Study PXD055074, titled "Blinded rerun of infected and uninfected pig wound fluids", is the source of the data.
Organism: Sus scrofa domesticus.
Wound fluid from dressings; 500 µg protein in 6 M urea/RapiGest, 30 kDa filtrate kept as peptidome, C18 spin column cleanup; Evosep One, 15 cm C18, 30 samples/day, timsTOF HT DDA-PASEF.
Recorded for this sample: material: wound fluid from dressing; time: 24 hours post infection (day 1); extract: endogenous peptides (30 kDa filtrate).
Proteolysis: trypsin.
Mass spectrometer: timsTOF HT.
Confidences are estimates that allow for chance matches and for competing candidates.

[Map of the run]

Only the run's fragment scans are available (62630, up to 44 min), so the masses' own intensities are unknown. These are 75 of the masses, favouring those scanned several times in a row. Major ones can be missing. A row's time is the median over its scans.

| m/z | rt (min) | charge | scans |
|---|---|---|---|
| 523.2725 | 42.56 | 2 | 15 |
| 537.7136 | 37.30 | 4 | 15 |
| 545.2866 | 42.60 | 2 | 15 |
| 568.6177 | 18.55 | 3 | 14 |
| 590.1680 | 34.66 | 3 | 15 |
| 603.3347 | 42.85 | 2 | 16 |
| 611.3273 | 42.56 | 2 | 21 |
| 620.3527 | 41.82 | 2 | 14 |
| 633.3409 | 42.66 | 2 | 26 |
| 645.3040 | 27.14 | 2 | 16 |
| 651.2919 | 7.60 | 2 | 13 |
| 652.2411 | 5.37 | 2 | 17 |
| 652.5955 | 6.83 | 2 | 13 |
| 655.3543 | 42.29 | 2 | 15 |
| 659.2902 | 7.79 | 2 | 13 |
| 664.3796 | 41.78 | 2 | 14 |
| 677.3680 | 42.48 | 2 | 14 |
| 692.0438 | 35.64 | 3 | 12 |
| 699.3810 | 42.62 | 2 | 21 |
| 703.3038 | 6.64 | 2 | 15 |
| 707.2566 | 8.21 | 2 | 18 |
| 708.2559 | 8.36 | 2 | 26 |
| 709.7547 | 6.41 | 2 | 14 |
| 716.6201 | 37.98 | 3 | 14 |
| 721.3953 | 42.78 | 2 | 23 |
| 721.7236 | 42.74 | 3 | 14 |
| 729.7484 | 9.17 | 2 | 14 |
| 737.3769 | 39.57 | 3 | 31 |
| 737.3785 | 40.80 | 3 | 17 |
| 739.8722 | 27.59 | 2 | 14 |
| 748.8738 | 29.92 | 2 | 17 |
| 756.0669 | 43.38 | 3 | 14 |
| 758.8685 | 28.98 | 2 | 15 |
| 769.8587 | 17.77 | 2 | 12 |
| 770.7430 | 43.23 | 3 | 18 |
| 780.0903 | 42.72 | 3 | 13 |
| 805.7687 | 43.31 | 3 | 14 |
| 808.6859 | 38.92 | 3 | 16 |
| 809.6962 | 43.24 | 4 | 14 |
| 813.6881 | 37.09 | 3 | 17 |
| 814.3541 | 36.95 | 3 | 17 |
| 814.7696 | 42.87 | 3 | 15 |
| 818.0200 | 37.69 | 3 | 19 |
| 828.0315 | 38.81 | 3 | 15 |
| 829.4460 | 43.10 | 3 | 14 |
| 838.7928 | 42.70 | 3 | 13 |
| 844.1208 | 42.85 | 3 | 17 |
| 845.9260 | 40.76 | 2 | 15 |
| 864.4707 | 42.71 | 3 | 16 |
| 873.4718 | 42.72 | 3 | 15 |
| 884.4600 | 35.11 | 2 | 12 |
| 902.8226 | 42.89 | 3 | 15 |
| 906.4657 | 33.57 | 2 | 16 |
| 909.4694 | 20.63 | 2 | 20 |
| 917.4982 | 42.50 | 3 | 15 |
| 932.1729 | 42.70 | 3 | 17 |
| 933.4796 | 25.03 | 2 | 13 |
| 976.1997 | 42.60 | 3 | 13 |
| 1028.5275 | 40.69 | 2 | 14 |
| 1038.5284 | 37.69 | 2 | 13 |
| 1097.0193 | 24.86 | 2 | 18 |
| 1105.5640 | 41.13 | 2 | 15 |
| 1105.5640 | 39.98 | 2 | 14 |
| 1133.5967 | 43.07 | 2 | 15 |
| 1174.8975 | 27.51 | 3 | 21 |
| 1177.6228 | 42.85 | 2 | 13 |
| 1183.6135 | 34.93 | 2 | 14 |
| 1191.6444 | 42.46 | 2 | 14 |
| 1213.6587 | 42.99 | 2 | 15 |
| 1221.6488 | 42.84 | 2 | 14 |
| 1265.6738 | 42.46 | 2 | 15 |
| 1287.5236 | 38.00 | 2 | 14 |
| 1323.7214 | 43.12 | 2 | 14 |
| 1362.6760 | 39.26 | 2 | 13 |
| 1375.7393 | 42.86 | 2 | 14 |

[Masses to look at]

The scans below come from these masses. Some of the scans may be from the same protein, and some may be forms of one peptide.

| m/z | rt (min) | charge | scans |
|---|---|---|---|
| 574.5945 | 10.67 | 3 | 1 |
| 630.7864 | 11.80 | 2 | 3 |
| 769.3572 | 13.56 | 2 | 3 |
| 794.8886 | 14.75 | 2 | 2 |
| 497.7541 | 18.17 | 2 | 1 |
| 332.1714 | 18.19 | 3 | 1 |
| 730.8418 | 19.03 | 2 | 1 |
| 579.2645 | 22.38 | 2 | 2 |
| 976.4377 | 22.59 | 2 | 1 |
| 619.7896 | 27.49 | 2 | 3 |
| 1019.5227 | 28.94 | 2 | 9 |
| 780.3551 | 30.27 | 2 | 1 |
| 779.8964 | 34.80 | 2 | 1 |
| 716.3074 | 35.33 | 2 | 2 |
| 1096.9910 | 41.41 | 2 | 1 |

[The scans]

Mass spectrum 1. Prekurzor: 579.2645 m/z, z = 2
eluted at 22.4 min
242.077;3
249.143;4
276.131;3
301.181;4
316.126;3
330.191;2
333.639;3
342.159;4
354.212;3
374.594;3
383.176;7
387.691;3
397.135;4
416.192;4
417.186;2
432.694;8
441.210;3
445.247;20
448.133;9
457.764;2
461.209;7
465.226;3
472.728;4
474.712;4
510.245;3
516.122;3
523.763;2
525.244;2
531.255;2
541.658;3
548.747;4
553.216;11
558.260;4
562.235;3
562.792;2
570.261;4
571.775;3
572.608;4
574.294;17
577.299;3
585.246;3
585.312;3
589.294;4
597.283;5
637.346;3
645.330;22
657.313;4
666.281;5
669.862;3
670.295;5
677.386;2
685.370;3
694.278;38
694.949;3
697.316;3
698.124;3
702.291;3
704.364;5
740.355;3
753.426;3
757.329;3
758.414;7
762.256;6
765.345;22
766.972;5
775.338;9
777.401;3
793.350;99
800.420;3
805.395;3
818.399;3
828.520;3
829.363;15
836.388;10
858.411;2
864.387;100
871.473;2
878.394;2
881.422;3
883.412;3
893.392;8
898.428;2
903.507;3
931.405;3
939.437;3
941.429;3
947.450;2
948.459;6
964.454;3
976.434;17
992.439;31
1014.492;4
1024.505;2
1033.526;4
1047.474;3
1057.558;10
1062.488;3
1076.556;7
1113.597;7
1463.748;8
What each peak is:
898.428: y(7)
416.192: b(4)
694.278: b(6)
793.350: b(7)
864.387: b(8)
432.694: b(8)^2
992.439: b(9)
881.422: y(7)-17
441.210: y(7)-17^2
1024.505: y(9)-18
242.077: b(3)-18
775.338: b(7)-18
666.281: a(6)
836.388: a(8)
570.261: prec-18^2
Putative peptide: DSGRDYVAQF (99%)
Source protein: Apolipoprotein A-I (APOA1, P18648)

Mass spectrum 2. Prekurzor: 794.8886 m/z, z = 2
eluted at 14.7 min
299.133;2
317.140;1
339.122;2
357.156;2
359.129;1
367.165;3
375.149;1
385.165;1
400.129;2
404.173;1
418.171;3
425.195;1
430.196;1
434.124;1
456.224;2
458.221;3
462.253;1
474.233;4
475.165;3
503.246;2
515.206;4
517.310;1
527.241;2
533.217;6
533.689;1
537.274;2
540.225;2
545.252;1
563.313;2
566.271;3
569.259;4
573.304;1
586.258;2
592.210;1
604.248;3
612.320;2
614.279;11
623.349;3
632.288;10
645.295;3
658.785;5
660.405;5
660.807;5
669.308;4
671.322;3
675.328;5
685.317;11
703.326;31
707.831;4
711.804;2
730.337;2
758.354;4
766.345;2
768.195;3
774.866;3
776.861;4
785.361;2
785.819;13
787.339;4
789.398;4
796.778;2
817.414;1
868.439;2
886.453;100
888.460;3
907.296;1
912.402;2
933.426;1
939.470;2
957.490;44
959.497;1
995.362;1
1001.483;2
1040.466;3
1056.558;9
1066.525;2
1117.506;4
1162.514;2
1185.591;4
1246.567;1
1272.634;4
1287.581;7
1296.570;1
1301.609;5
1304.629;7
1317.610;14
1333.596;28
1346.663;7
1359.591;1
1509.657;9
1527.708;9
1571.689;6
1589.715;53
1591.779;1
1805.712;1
What each peak is:
462.253: y(4)
563.313: y(5)
789.398: y(7)
886.453: y(8)
957.490: y(9)
1056.558: y(10)
1185.591: y(11)
1272.634: y(12)
317.140: b(4)
404.173: b(5)
533.217: b(6)
632.288: b(7)
703.326: b(8)
675.328: y(6)-17
868.439: y(8)-18
939.470: y(9)-18
671.322: y(13)-18^2
299.133: b(4)-18
515.206: b(6)-18
614.279: b(7)-18
685.317: b(8)-18
375.149: int. ASSE
Putative peptide: SAASSEVAPPETDISK (99%)
Source protein: 15 kDa protein B-like (A0A8D1TIM7)

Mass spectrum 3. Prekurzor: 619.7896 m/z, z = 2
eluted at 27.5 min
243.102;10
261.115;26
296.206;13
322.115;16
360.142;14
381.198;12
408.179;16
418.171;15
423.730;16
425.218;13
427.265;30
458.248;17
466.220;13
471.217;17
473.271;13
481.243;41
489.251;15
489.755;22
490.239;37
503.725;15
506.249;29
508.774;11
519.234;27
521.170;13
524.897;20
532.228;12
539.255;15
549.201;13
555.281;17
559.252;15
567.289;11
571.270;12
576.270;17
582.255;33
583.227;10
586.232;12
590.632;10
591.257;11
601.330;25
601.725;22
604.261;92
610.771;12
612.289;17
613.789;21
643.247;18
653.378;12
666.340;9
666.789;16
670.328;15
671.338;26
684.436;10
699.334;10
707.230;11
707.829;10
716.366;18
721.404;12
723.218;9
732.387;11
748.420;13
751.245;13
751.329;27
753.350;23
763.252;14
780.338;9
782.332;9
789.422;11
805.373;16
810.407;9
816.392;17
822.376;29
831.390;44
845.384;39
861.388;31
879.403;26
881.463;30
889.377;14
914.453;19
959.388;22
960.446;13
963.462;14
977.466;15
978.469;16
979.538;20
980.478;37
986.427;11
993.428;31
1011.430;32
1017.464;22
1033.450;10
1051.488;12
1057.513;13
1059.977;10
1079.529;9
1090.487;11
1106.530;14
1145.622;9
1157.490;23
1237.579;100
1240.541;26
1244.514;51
What each peak is:
261.115: y(2)
751.329: y(6)
1011.430: y(8)
601.330: b(5)
716.366: b(6)
831.390: b(7)
978.469: b(8)
1106.530: b(9)
993.428: y(8)-18
471.217: b(4)-17
699.334: b(6)-17
960.446: b(8)-18
610.771: prec-18^2
Putative peptide: VQPYLDDFQN (75%)
Source protein: Apolipoprotein A-I (APOA1, P18648), if the peptide is right

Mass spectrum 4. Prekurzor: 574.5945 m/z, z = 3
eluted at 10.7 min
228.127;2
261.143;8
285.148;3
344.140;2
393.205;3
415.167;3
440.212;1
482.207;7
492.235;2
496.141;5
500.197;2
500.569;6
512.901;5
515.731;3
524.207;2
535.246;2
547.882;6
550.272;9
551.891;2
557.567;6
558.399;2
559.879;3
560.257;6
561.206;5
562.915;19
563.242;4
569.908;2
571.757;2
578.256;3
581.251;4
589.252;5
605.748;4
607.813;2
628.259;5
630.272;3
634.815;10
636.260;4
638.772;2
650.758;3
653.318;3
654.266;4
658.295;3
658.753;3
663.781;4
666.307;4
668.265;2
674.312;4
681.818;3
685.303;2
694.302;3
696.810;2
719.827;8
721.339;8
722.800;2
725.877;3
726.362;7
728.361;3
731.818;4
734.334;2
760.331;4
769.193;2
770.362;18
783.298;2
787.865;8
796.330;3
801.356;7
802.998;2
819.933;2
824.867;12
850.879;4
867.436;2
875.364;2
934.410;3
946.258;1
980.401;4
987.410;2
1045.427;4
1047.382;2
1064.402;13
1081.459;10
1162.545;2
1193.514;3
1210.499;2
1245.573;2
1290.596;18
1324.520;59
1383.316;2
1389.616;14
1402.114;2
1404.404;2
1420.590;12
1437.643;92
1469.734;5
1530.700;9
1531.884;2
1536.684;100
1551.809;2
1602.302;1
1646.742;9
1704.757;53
What each peak is:
261.143: y(2)
628.259: y(5)
980.401: y(8)
1081.459: y(9)
1210.499: y(10)
605.748: y(10)^2
1324.520: y(11)
1437.643: y(12)
1536.684: y(13)
512.901: y(13)^3
787.865: b(14)^2
875.364: y(7)-18
654.266: y(11)-17^2
1420.590: y(12)-17
760.331: y(13)-17^2
1646.742: y(14)-18
722.800: b(13)-17^2
Putative peptide: GQVINETSQHHDDLE (99%)
Source protein: Vimentin (VIM, P02543)

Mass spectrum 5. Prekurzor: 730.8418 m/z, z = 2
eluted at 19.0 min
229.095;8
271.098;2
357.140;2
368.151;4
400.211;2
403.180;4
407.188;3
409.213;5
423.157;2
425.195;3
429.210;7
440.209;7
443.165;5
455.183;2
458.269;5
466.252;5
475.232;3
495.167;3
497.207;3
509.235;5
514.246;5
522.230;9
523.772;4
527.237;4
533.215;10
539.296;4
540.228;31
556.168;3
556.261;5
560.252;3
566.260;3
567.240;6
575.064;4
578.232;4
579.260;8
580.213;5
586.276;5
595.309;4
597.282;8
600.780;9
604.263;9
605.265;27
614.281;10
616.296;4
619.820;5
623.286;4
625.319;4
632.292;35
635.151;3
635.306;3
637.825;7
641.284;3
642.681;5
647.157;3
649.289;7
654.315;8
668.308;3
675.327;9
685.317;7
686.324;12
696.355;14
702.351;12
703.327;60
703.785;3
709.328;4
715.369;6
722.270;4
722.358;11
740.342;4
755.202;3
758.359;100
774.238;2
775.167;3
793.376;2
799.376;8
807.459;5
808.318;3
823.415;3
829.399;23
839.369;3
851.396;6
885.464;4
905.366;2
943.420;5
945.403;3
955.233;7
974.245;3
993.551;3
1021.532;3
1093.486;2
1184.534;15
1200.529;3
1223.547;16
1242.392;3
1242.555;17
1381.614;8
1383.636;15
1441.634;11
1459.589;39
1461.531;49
Against scan 2, this peptide measures about 128.09 Da lighter. Recurring here: scan 2's b(7) and b(8). Moved by the same mass: scan 2's y(8) to 758.359 (y(7) here), y(9) to 829.399 (y(8) here).
What each peak is:
758.359: y(7)
829.399: y(8)
632.292: b(7)
703.327: b(8)
1242.555: b(13)
740.342: y(7)-18
614.281: b(7)-18
685.317: b(8)-18
556.261: int. PETDI
Putative peptide: SAASSEVAPPETDIS (90%)
Source protein: 15 kDa protein B-like (A0A8D1TIM7)

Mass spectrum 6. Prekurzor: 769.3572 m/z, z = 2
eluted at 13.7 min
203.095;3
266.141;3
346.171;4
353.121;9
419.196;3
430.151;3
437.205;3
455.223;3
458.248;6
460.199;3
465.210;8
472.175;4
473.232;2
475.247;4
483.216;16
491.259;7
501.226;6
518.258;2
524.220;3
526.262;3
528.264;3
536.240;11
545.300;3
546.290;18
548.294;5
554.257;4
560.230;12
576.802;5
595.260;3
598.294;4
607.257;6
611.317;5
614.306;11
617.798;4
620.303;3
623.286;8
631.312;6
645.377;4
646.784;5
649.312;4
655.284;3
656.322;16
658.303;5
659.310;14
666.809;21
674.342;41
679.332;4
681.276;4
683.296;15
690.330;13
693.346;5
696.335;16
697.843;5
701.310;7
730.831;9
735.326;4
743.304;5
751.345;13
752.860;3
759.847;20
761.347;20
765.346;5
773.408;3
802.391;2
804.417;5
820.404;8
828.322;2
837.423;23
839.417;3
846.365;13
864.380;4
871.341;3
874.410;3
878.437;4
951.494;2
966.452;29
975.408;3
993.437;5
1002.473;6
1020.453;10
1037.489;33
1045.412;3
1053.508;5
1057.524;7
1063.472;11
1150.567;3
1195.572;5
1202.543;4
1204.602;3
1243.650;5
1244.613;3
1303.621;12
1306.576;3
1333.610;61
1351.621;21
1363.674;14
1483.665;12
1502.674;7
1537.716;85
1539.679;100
What each peak is:
475.247: y(4)
546.290: y(5)
674.342: y(6)
837.423: y(7)
966.452: y(8)
1037.489: y(9)
1150.567: y(10)
501.226: b(6)
701.310: b(8)
864.380: b(9)
1063.472: b(11)
1020.453: y(9)-17
696.335: y(14)-17^2
483.216: b(6)-18
554.257: b(7)-18
683.296: b(8)-18
846.365: b(9)-18
975.408: b(10)-17
1244.613: b(13)-18
623.286: b(13)-17^2
473.232: a(6)
1537.716: prec
491.259: int. YQAK
Putative peptide: EGGGSLAEYQAKAQE (99%)
Source protein: Apolipoprotein A-I (APOA1, P18648)

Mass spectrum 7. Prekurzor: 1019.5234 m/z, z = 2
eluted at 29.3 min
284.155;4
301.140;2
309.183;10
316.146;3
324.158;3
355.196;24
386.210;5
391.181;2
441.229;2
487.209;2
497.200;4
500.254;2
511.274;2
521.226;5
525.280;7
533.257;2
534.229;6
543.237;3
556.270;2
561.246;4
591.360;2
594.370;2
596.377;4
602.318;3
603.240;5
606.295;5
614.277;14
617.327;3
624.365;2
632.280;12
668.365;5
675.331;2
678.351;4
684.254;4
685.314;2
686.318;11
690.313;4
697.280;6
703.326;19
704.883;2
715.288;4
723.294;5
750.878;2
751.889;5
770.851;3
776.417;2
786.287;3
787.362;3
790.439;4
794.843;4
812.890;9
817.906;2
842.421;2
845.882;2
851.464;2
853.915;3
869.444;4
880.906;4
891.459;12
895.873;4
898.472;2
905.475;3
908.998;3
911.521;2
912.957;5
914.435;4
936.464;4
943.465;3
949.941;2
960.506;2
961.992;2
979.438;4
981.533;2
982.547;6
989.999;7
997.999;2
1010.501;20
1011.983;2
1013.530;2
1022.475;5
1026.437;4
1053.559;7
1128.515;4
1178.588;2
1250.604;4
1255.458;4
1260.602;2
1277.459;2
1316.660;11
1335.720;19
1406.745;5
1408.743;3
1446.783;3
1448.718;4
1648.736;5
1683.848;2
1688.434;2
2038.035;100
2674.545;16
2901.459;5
Against scan 2, the neutral mass is about 449.27 Da heavier. Shared peaks include scan 2's b(7) and b(8). Moved by the same mass: that scan's y(4) to 911.521 (y(9) here), y(8) to 1335.720 (y(13) here), y(9) to 1406.745 (y(14) here).
What each peak is:
355.196: y(4)
596.377: y(6)
911.521: y(9)
1335.720: y(13)
668.365: y(13)^2
1406.745: y(14)
632.280: b(7)
703.326: b(8)
1683.848: b(17)
842.421: b(17)^2
614.277: b(7)-18
685.314: b(8)-18
675.331: a(8)
1010.501: prec-18^2
2038.035: prec
324.158: int. PPE
Putative peptide: SAASSEVAPPETDISKLPPAA (85%)
Source protein: 15 kDa protein B-like (A0A8D1TIM7)

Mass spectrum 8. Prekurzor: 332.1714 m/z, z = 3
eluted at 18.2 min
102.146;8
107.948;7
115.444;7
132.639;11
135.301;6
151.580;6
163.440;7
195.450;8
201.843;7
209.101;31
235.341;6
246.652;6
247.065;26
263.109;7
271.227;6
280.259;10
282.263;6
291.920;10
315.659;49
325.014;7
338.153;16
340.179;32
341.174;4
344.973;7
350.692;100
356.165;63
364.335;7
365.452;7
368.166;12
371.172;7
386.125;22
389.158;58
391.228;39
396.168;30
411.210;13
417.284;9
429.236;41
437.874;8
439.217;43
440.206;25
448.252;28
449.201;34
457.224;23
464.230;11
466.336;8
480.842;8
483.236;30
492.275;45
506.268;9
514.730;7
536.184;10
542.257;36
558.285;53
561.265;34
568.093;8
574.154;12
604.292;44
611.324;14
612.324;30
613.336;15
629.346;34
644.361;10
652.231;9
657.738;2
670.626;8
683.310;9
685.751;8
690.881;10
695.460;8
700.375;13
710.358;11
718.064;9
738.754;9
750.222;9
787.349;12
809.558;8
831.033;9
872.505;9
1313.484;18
What each peak is:
391.228: y(3)
492.275: y(4)
629.346: y(5)
700.375: y(6)
350.692: y(6)^2
604.292: b(5)
611.324: y(5)-18
612.324: y(5)-17
483.236: int. HTFP
Putative peptide: FFAHTFPK (70%)
Source protein: Histidine-rich glycoprotein (A0A8D1ISJ5), if the peptide is right

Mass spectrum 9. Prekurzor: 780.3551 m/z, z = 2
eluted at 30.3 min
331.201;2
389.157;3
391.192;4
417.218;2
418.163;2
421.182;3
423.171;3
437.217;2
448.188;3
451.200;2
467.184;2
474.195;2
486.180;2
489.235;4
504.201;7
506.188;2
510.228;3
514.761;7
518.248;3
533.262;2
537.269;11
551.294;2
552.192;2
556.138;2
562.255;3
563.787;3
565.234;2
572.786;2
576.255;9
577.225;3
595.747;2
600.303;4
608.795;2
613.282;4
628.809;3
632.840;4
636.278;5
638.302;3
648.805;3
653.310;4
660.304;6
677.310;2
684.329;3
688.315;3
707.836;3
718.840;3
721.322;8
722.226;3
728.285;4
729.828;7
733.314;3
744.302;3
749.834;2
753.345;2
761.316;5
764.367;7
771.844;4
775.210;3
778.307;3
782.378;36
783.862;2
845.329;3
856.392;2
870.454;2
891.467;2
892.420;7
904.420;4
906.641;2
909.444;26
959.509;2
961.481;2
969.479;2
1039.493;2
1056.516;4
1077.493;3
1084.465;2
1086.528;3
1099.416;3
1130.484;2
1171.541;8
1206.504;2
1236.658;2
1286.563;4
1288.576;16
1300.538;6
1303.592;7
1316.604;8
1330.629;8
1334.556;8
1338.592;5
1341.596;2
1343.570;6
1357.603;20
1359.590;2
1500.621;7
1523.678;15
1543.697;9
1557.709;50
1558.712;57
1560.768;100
What each peak is:
537.269: y(4)
684.329: y(5)
391.192: y(6)^2
909.444: y(7)
1056.516: y(8)
1171.541: y(9)
1286.563: y(10)
1357.603: y(11)
729.828: y(12)^2
504.201: b(5)
764.367: y(6)-17
892.420: y(7)-17
1039.493: y(8)-17
721.322: y(12)-17^2
486.180: b(5)-18
761.316: b(7)-18
771.844: prec-17^2
Putative peptide: TTADDFQPFFNEK (99%)
Source protein: Prothrombin (F2, Q19AZ8)

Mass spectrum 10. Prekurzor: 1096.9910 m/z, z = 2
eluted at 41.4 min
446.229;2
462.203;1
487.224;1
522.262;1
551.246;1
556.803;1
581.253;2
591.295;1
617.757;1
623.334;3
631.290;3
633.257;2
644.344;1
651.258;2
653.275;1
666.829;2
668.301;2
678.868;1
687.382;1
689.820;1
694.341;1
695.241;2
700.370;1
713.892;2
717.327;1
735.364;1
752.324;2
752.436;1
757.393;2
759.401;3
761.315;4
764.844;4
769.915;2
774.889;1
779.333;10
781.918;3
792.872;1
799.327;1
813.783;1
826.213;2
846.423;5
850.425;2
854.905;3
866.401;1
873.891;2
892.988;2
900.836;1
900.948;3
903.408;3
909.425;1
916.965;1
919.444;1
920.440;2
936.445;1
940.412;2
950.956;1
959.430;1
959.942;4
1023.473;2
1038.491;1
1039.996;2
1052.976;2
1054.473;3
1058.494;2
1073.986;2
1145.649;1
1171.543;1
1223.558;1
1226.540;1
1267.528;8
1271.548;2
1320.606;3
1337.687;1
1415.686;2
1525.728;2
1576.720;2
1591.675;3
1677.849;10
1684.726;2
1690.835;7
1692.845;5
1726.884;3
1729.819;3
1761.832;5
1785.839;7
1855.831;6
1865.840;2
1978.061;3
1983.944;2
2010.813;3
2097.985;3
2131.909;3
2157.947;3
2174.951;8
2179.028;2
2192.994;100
What each peak is:
551.246: y(6)
909.425: y(9)
1023.473: y(10)
651.258: b(6)
779.333: b(7)
959.430: b(17)^2
633.257: b(6)-18
761.315: b(7)-18
1267.528: b(11)-17
Putative peptide: TTADDFQPFFNEKTFGAGEA (70%)
Source protein: Prothrombin (F2, Q19AZ8), if the peptide is right

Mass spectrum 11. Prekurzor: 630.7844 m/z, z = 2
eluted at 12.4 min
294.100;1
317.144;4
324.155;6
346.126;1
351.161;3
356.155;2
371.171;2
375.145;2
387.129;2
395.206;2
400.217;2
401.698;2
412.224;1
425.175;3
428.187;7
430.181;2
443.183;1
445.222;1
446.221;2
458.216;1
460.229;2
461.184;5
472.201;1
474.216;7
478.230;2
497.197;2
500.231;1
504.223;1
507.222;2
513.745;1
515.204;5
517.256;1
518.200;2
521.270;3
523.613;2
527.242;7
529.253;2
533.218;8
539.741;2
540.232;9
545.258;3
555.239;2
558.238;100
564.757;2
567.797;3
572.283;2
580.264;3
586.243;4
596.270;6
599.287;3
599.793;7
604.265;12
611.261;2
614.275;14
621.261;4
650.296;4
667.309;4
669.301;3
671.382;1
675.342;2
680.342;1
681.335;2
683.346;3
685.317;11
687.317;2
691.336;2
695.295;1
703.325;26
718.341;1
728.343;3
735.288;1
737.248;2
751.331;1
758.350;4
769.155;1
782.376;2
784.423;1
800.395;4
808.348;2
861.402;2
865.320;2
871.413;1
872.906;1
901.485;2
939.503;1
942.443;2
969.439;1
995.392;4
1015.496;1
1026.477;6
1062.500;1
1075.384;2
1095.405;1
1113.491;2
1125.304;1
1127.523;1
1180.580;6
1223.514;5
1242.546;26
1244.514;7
Against scan 2, the neutral mass is about 328.21 Da lighter. The peaks in common include that scan's b(4), b(6) and b(8). Moved by the same mass: that scan's y(7) to 461.184 (y(4) here), y(8) to 558.238 (y(5) here), y(10) to 728.343 (y(7) here).
What each peak is:
461.184: y(4)
558.238: y(5)
728.343: y(7)
317.144: b(4)
533.218: b(6)
703.325: b(8)
1026.477: b(11)
1127.523: b(12)
346.126: y(3)-18
540.232: y(5)-18
611.261: y(6)-18
515.204: b(6)-18
614.275: b(7)-18
685.317: b(8)-18
324.155: int. PPE
Putative peptide: SAASSEVAPPETD (99%)
Source protein: 15 kDa protein B-like (A0A8D1TIM7)

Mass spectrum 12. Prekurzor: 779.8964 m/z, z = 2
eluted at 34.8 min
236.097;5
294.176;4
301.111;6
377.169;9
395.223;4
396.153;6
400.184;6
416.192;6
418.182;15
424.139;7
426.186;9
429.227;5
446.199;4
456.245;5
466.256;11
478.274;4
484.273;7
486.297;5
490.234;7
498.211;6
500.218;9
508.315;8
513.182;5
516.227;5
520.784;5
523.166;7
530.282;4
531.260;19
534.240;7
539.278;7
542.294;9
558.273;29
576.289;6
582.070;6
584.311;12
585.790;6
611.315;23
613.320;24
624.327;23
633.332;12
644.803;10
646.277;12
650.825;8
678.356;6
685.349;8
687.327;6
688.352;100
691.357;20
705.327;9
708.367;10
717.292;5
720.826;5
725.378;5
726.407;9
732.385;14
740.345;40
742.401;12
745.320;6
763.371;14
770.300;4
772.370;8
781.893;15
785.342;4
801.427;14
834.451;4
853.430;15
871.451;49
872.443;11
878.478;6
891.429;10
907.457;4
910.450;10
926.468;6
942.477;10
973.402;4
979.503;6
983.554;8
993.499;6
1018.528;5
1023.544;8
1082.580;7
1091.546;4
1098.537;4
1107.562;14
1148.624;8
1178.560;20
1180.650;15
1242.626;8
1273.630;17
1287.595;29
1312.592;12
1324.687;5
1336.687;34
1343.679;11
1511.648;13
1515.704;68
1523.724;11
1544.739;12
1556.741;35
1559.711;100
What each peak is:
377.169: y(4)
688.352: y(7)
801.427: y(8)
429.227: b(4)
558.273: b(5)
687.327: b(6)
871.451: b(8)
740.345: b(7)-18
853.430: b(8)-18
1336.687: b(13)-18
530.282: a(5)
613.320: int. PLTTAE
Putative peptide: SVELEEALPLTTAEG (85%)
Source protein: H1.10 linker histone (H1-10, A0A4X1TWR8)

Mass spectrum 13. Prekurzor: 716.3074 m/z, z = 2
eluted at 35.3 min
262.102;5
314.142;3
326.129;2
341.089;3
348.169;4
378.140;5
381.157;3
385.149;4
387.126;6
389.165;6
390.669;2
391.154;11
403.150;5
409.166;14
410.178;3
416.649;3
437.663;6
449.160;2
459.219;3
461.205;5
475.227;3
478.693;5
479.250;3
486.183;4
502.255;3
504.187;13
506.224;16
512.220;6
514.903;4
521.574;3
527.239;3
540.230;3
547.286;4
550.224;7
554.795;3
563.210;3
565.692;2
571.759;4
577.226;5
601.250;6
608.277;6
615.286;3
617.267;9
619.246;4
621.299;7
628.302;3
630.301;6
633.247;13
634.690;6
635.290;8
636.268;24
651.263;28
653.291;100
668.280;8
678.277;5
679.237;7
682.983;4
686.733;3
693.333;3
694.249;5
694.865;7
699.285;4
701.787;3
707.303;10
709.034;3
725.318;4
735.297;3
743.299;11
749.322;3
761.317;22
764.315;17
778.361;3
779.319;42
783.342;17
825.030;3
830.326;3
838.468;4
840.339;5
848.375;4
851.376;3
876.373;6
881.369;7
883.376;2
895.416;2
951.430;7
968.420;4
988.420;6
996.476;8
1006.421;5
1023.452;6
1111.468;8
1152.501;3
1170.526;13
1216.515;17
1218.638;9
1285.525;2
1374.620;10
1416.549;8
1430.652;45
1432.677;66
What each peak is:
262.102: y(2)
409.166: y(3)
653.291: y(5)
389.165: b(4)
504.187: b(5)
651.263: b(6)
779.319: b(7)
876.373: b(8)
1023.452: b(9)
1170.526: b(10)
391.154: y(3)-18
635.290: y(5)-18
636.268: y(5)-17
764.315: y(6)-17
486.183: b(5)-18
633.247: b(6)-18
761.317: b(7)-18
1006.421: b(9)-17
1152.501: b(10)-18
848.375: a(8)
707.303: prec-18^2
Putative peptide: TTADDFQPFFNE (99%)
Source protein: Prothrombin (F2, Q19AZ8)

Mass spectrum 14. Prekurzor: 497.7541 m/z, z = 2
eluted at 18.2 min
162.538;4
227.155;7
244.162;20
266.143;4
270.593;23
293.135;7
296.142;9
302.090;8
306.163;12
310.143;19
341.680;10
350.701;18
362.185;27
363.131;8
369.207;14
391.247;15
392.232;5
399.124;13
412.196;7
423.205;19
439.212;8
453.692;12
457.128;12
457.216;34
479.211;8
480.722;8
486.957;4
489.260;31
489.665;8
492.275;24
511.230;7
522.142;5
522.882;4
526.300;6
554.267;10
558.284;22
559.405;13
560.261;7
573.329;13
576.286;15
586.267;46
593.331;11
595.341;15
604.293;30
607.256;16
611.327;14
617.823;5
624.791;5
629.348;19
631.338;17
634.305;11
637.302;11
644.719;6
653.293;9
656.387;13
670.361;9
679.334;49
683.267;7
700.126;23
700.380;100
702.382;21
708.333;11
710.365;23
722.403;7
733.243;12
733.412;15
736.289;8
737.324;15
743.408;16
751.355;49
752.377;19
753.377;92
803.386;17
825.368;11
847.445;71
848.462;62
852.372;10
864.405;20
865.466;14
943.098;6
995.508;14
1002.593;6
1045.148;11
What each peak is:
244.162: y(2)
492.275: y(4)
629.348: y(5)
700.380: y(6)
847.445: y(7)
604.293: b(5)
751.355: b(6)
611.327: y(5)-18
306.163: y(5)-18^2
586.267: b(5)-18
457.216: int. FAHT
Putative peptide: FFAHTFPK (99%)
Source protein: Histidine-rich glycoprotein (A0A8D1ISJ5)

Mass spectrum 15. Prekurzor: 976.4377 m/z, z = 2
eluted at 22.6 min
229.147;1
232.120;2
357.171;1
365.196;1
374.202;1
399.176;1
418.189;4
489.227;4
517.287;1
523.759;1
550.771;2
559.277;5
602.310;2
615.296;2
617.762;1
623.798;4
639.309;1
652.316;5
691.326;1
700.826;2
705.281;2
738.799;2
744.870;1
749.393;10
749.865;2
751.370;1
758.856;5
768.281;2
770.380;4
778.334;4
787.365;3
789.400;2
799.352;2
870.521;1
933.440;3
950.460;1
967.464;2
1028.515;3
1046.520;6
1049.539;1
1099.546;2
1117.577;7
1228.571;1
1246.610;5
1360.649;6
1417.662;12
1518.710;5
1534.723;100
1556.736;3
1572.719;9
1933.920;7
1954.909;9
What each peak is: none made
Putative peptide: unknown

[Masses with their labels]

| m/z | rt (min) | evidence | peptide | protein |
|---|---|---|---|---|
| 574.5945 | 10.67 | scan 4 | GQVINETSQHHDDLE | VIM |
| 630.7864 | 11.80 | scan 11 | SAASSEVAPPETD | 15 kDa protein B-like (A0A8D1TIM7) |
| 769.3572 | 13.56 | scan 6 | EGGGSLAEYQAKAQE | APOA1 |
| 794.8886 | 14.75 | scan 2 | SAASSEVAPPETDISK | 15 kDa protein B-like (A0A8D1TIM7) |
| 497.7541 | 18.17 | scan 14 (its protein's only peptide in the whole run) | FFAHTFPK | Histidine-rich glycoprotein (A0A8D1ISJ5) (rests on one peptide) |
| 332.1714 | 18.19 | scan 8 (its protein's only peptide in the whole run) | FFAHTFPK (uncertain) | Histidine-rich glycoprotein (A0A8D1ISJ5), if the peptide is right (rests on one peptide) |
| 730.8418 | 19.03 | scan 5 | SAASSEVAPPETDIS | 15 kDa protein B-like (A0A8D1TIM7) |
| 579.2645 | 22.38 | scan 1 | DSGRDYVAQF | APOA1 |
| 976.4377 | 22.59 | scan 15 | unassigned | - |
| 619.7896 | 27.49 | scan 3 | VQPYLDDFQN (uncertain) | APOA1, if the peptide is right |
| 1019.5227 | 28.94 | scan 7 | SAASSEVAPPETDISKLPPAA | 15 kDa protein B-like (A0A8D1TIM7) |
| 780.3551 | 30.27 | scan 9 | TTADDFQPFFNEK | F2 |
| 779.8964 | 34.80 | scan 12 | SVELEEALPLTTAEG | H1-10 |
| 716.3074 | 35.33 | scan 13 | TTADDFQPFFNE | F2 |
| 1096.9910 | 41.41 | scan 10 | TTADDFQPFFNEKTFGAGEA (uncertain) | F2, if the peptide is right |

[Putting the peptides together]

- Scans 1 and 6: 2 peptides of Apolipoprotein A-I (APOA1, P18648). These scans cover residues 47-56 and 206-220 of its 265 residues. Scan 3 may belong here too.
- Scans 2, 5, 7 and 11: 4 peptides of 15 kDa protein B-like (A0A8D1TIM7). These scans cover residues 138-158 of its 177 residues.
- Scans 9 and 13: 2 peptides of Prothrombin (F2, Q19AZ8). These scans cover residues 316-328 of its 623 residues. Scan 10 may belong here too.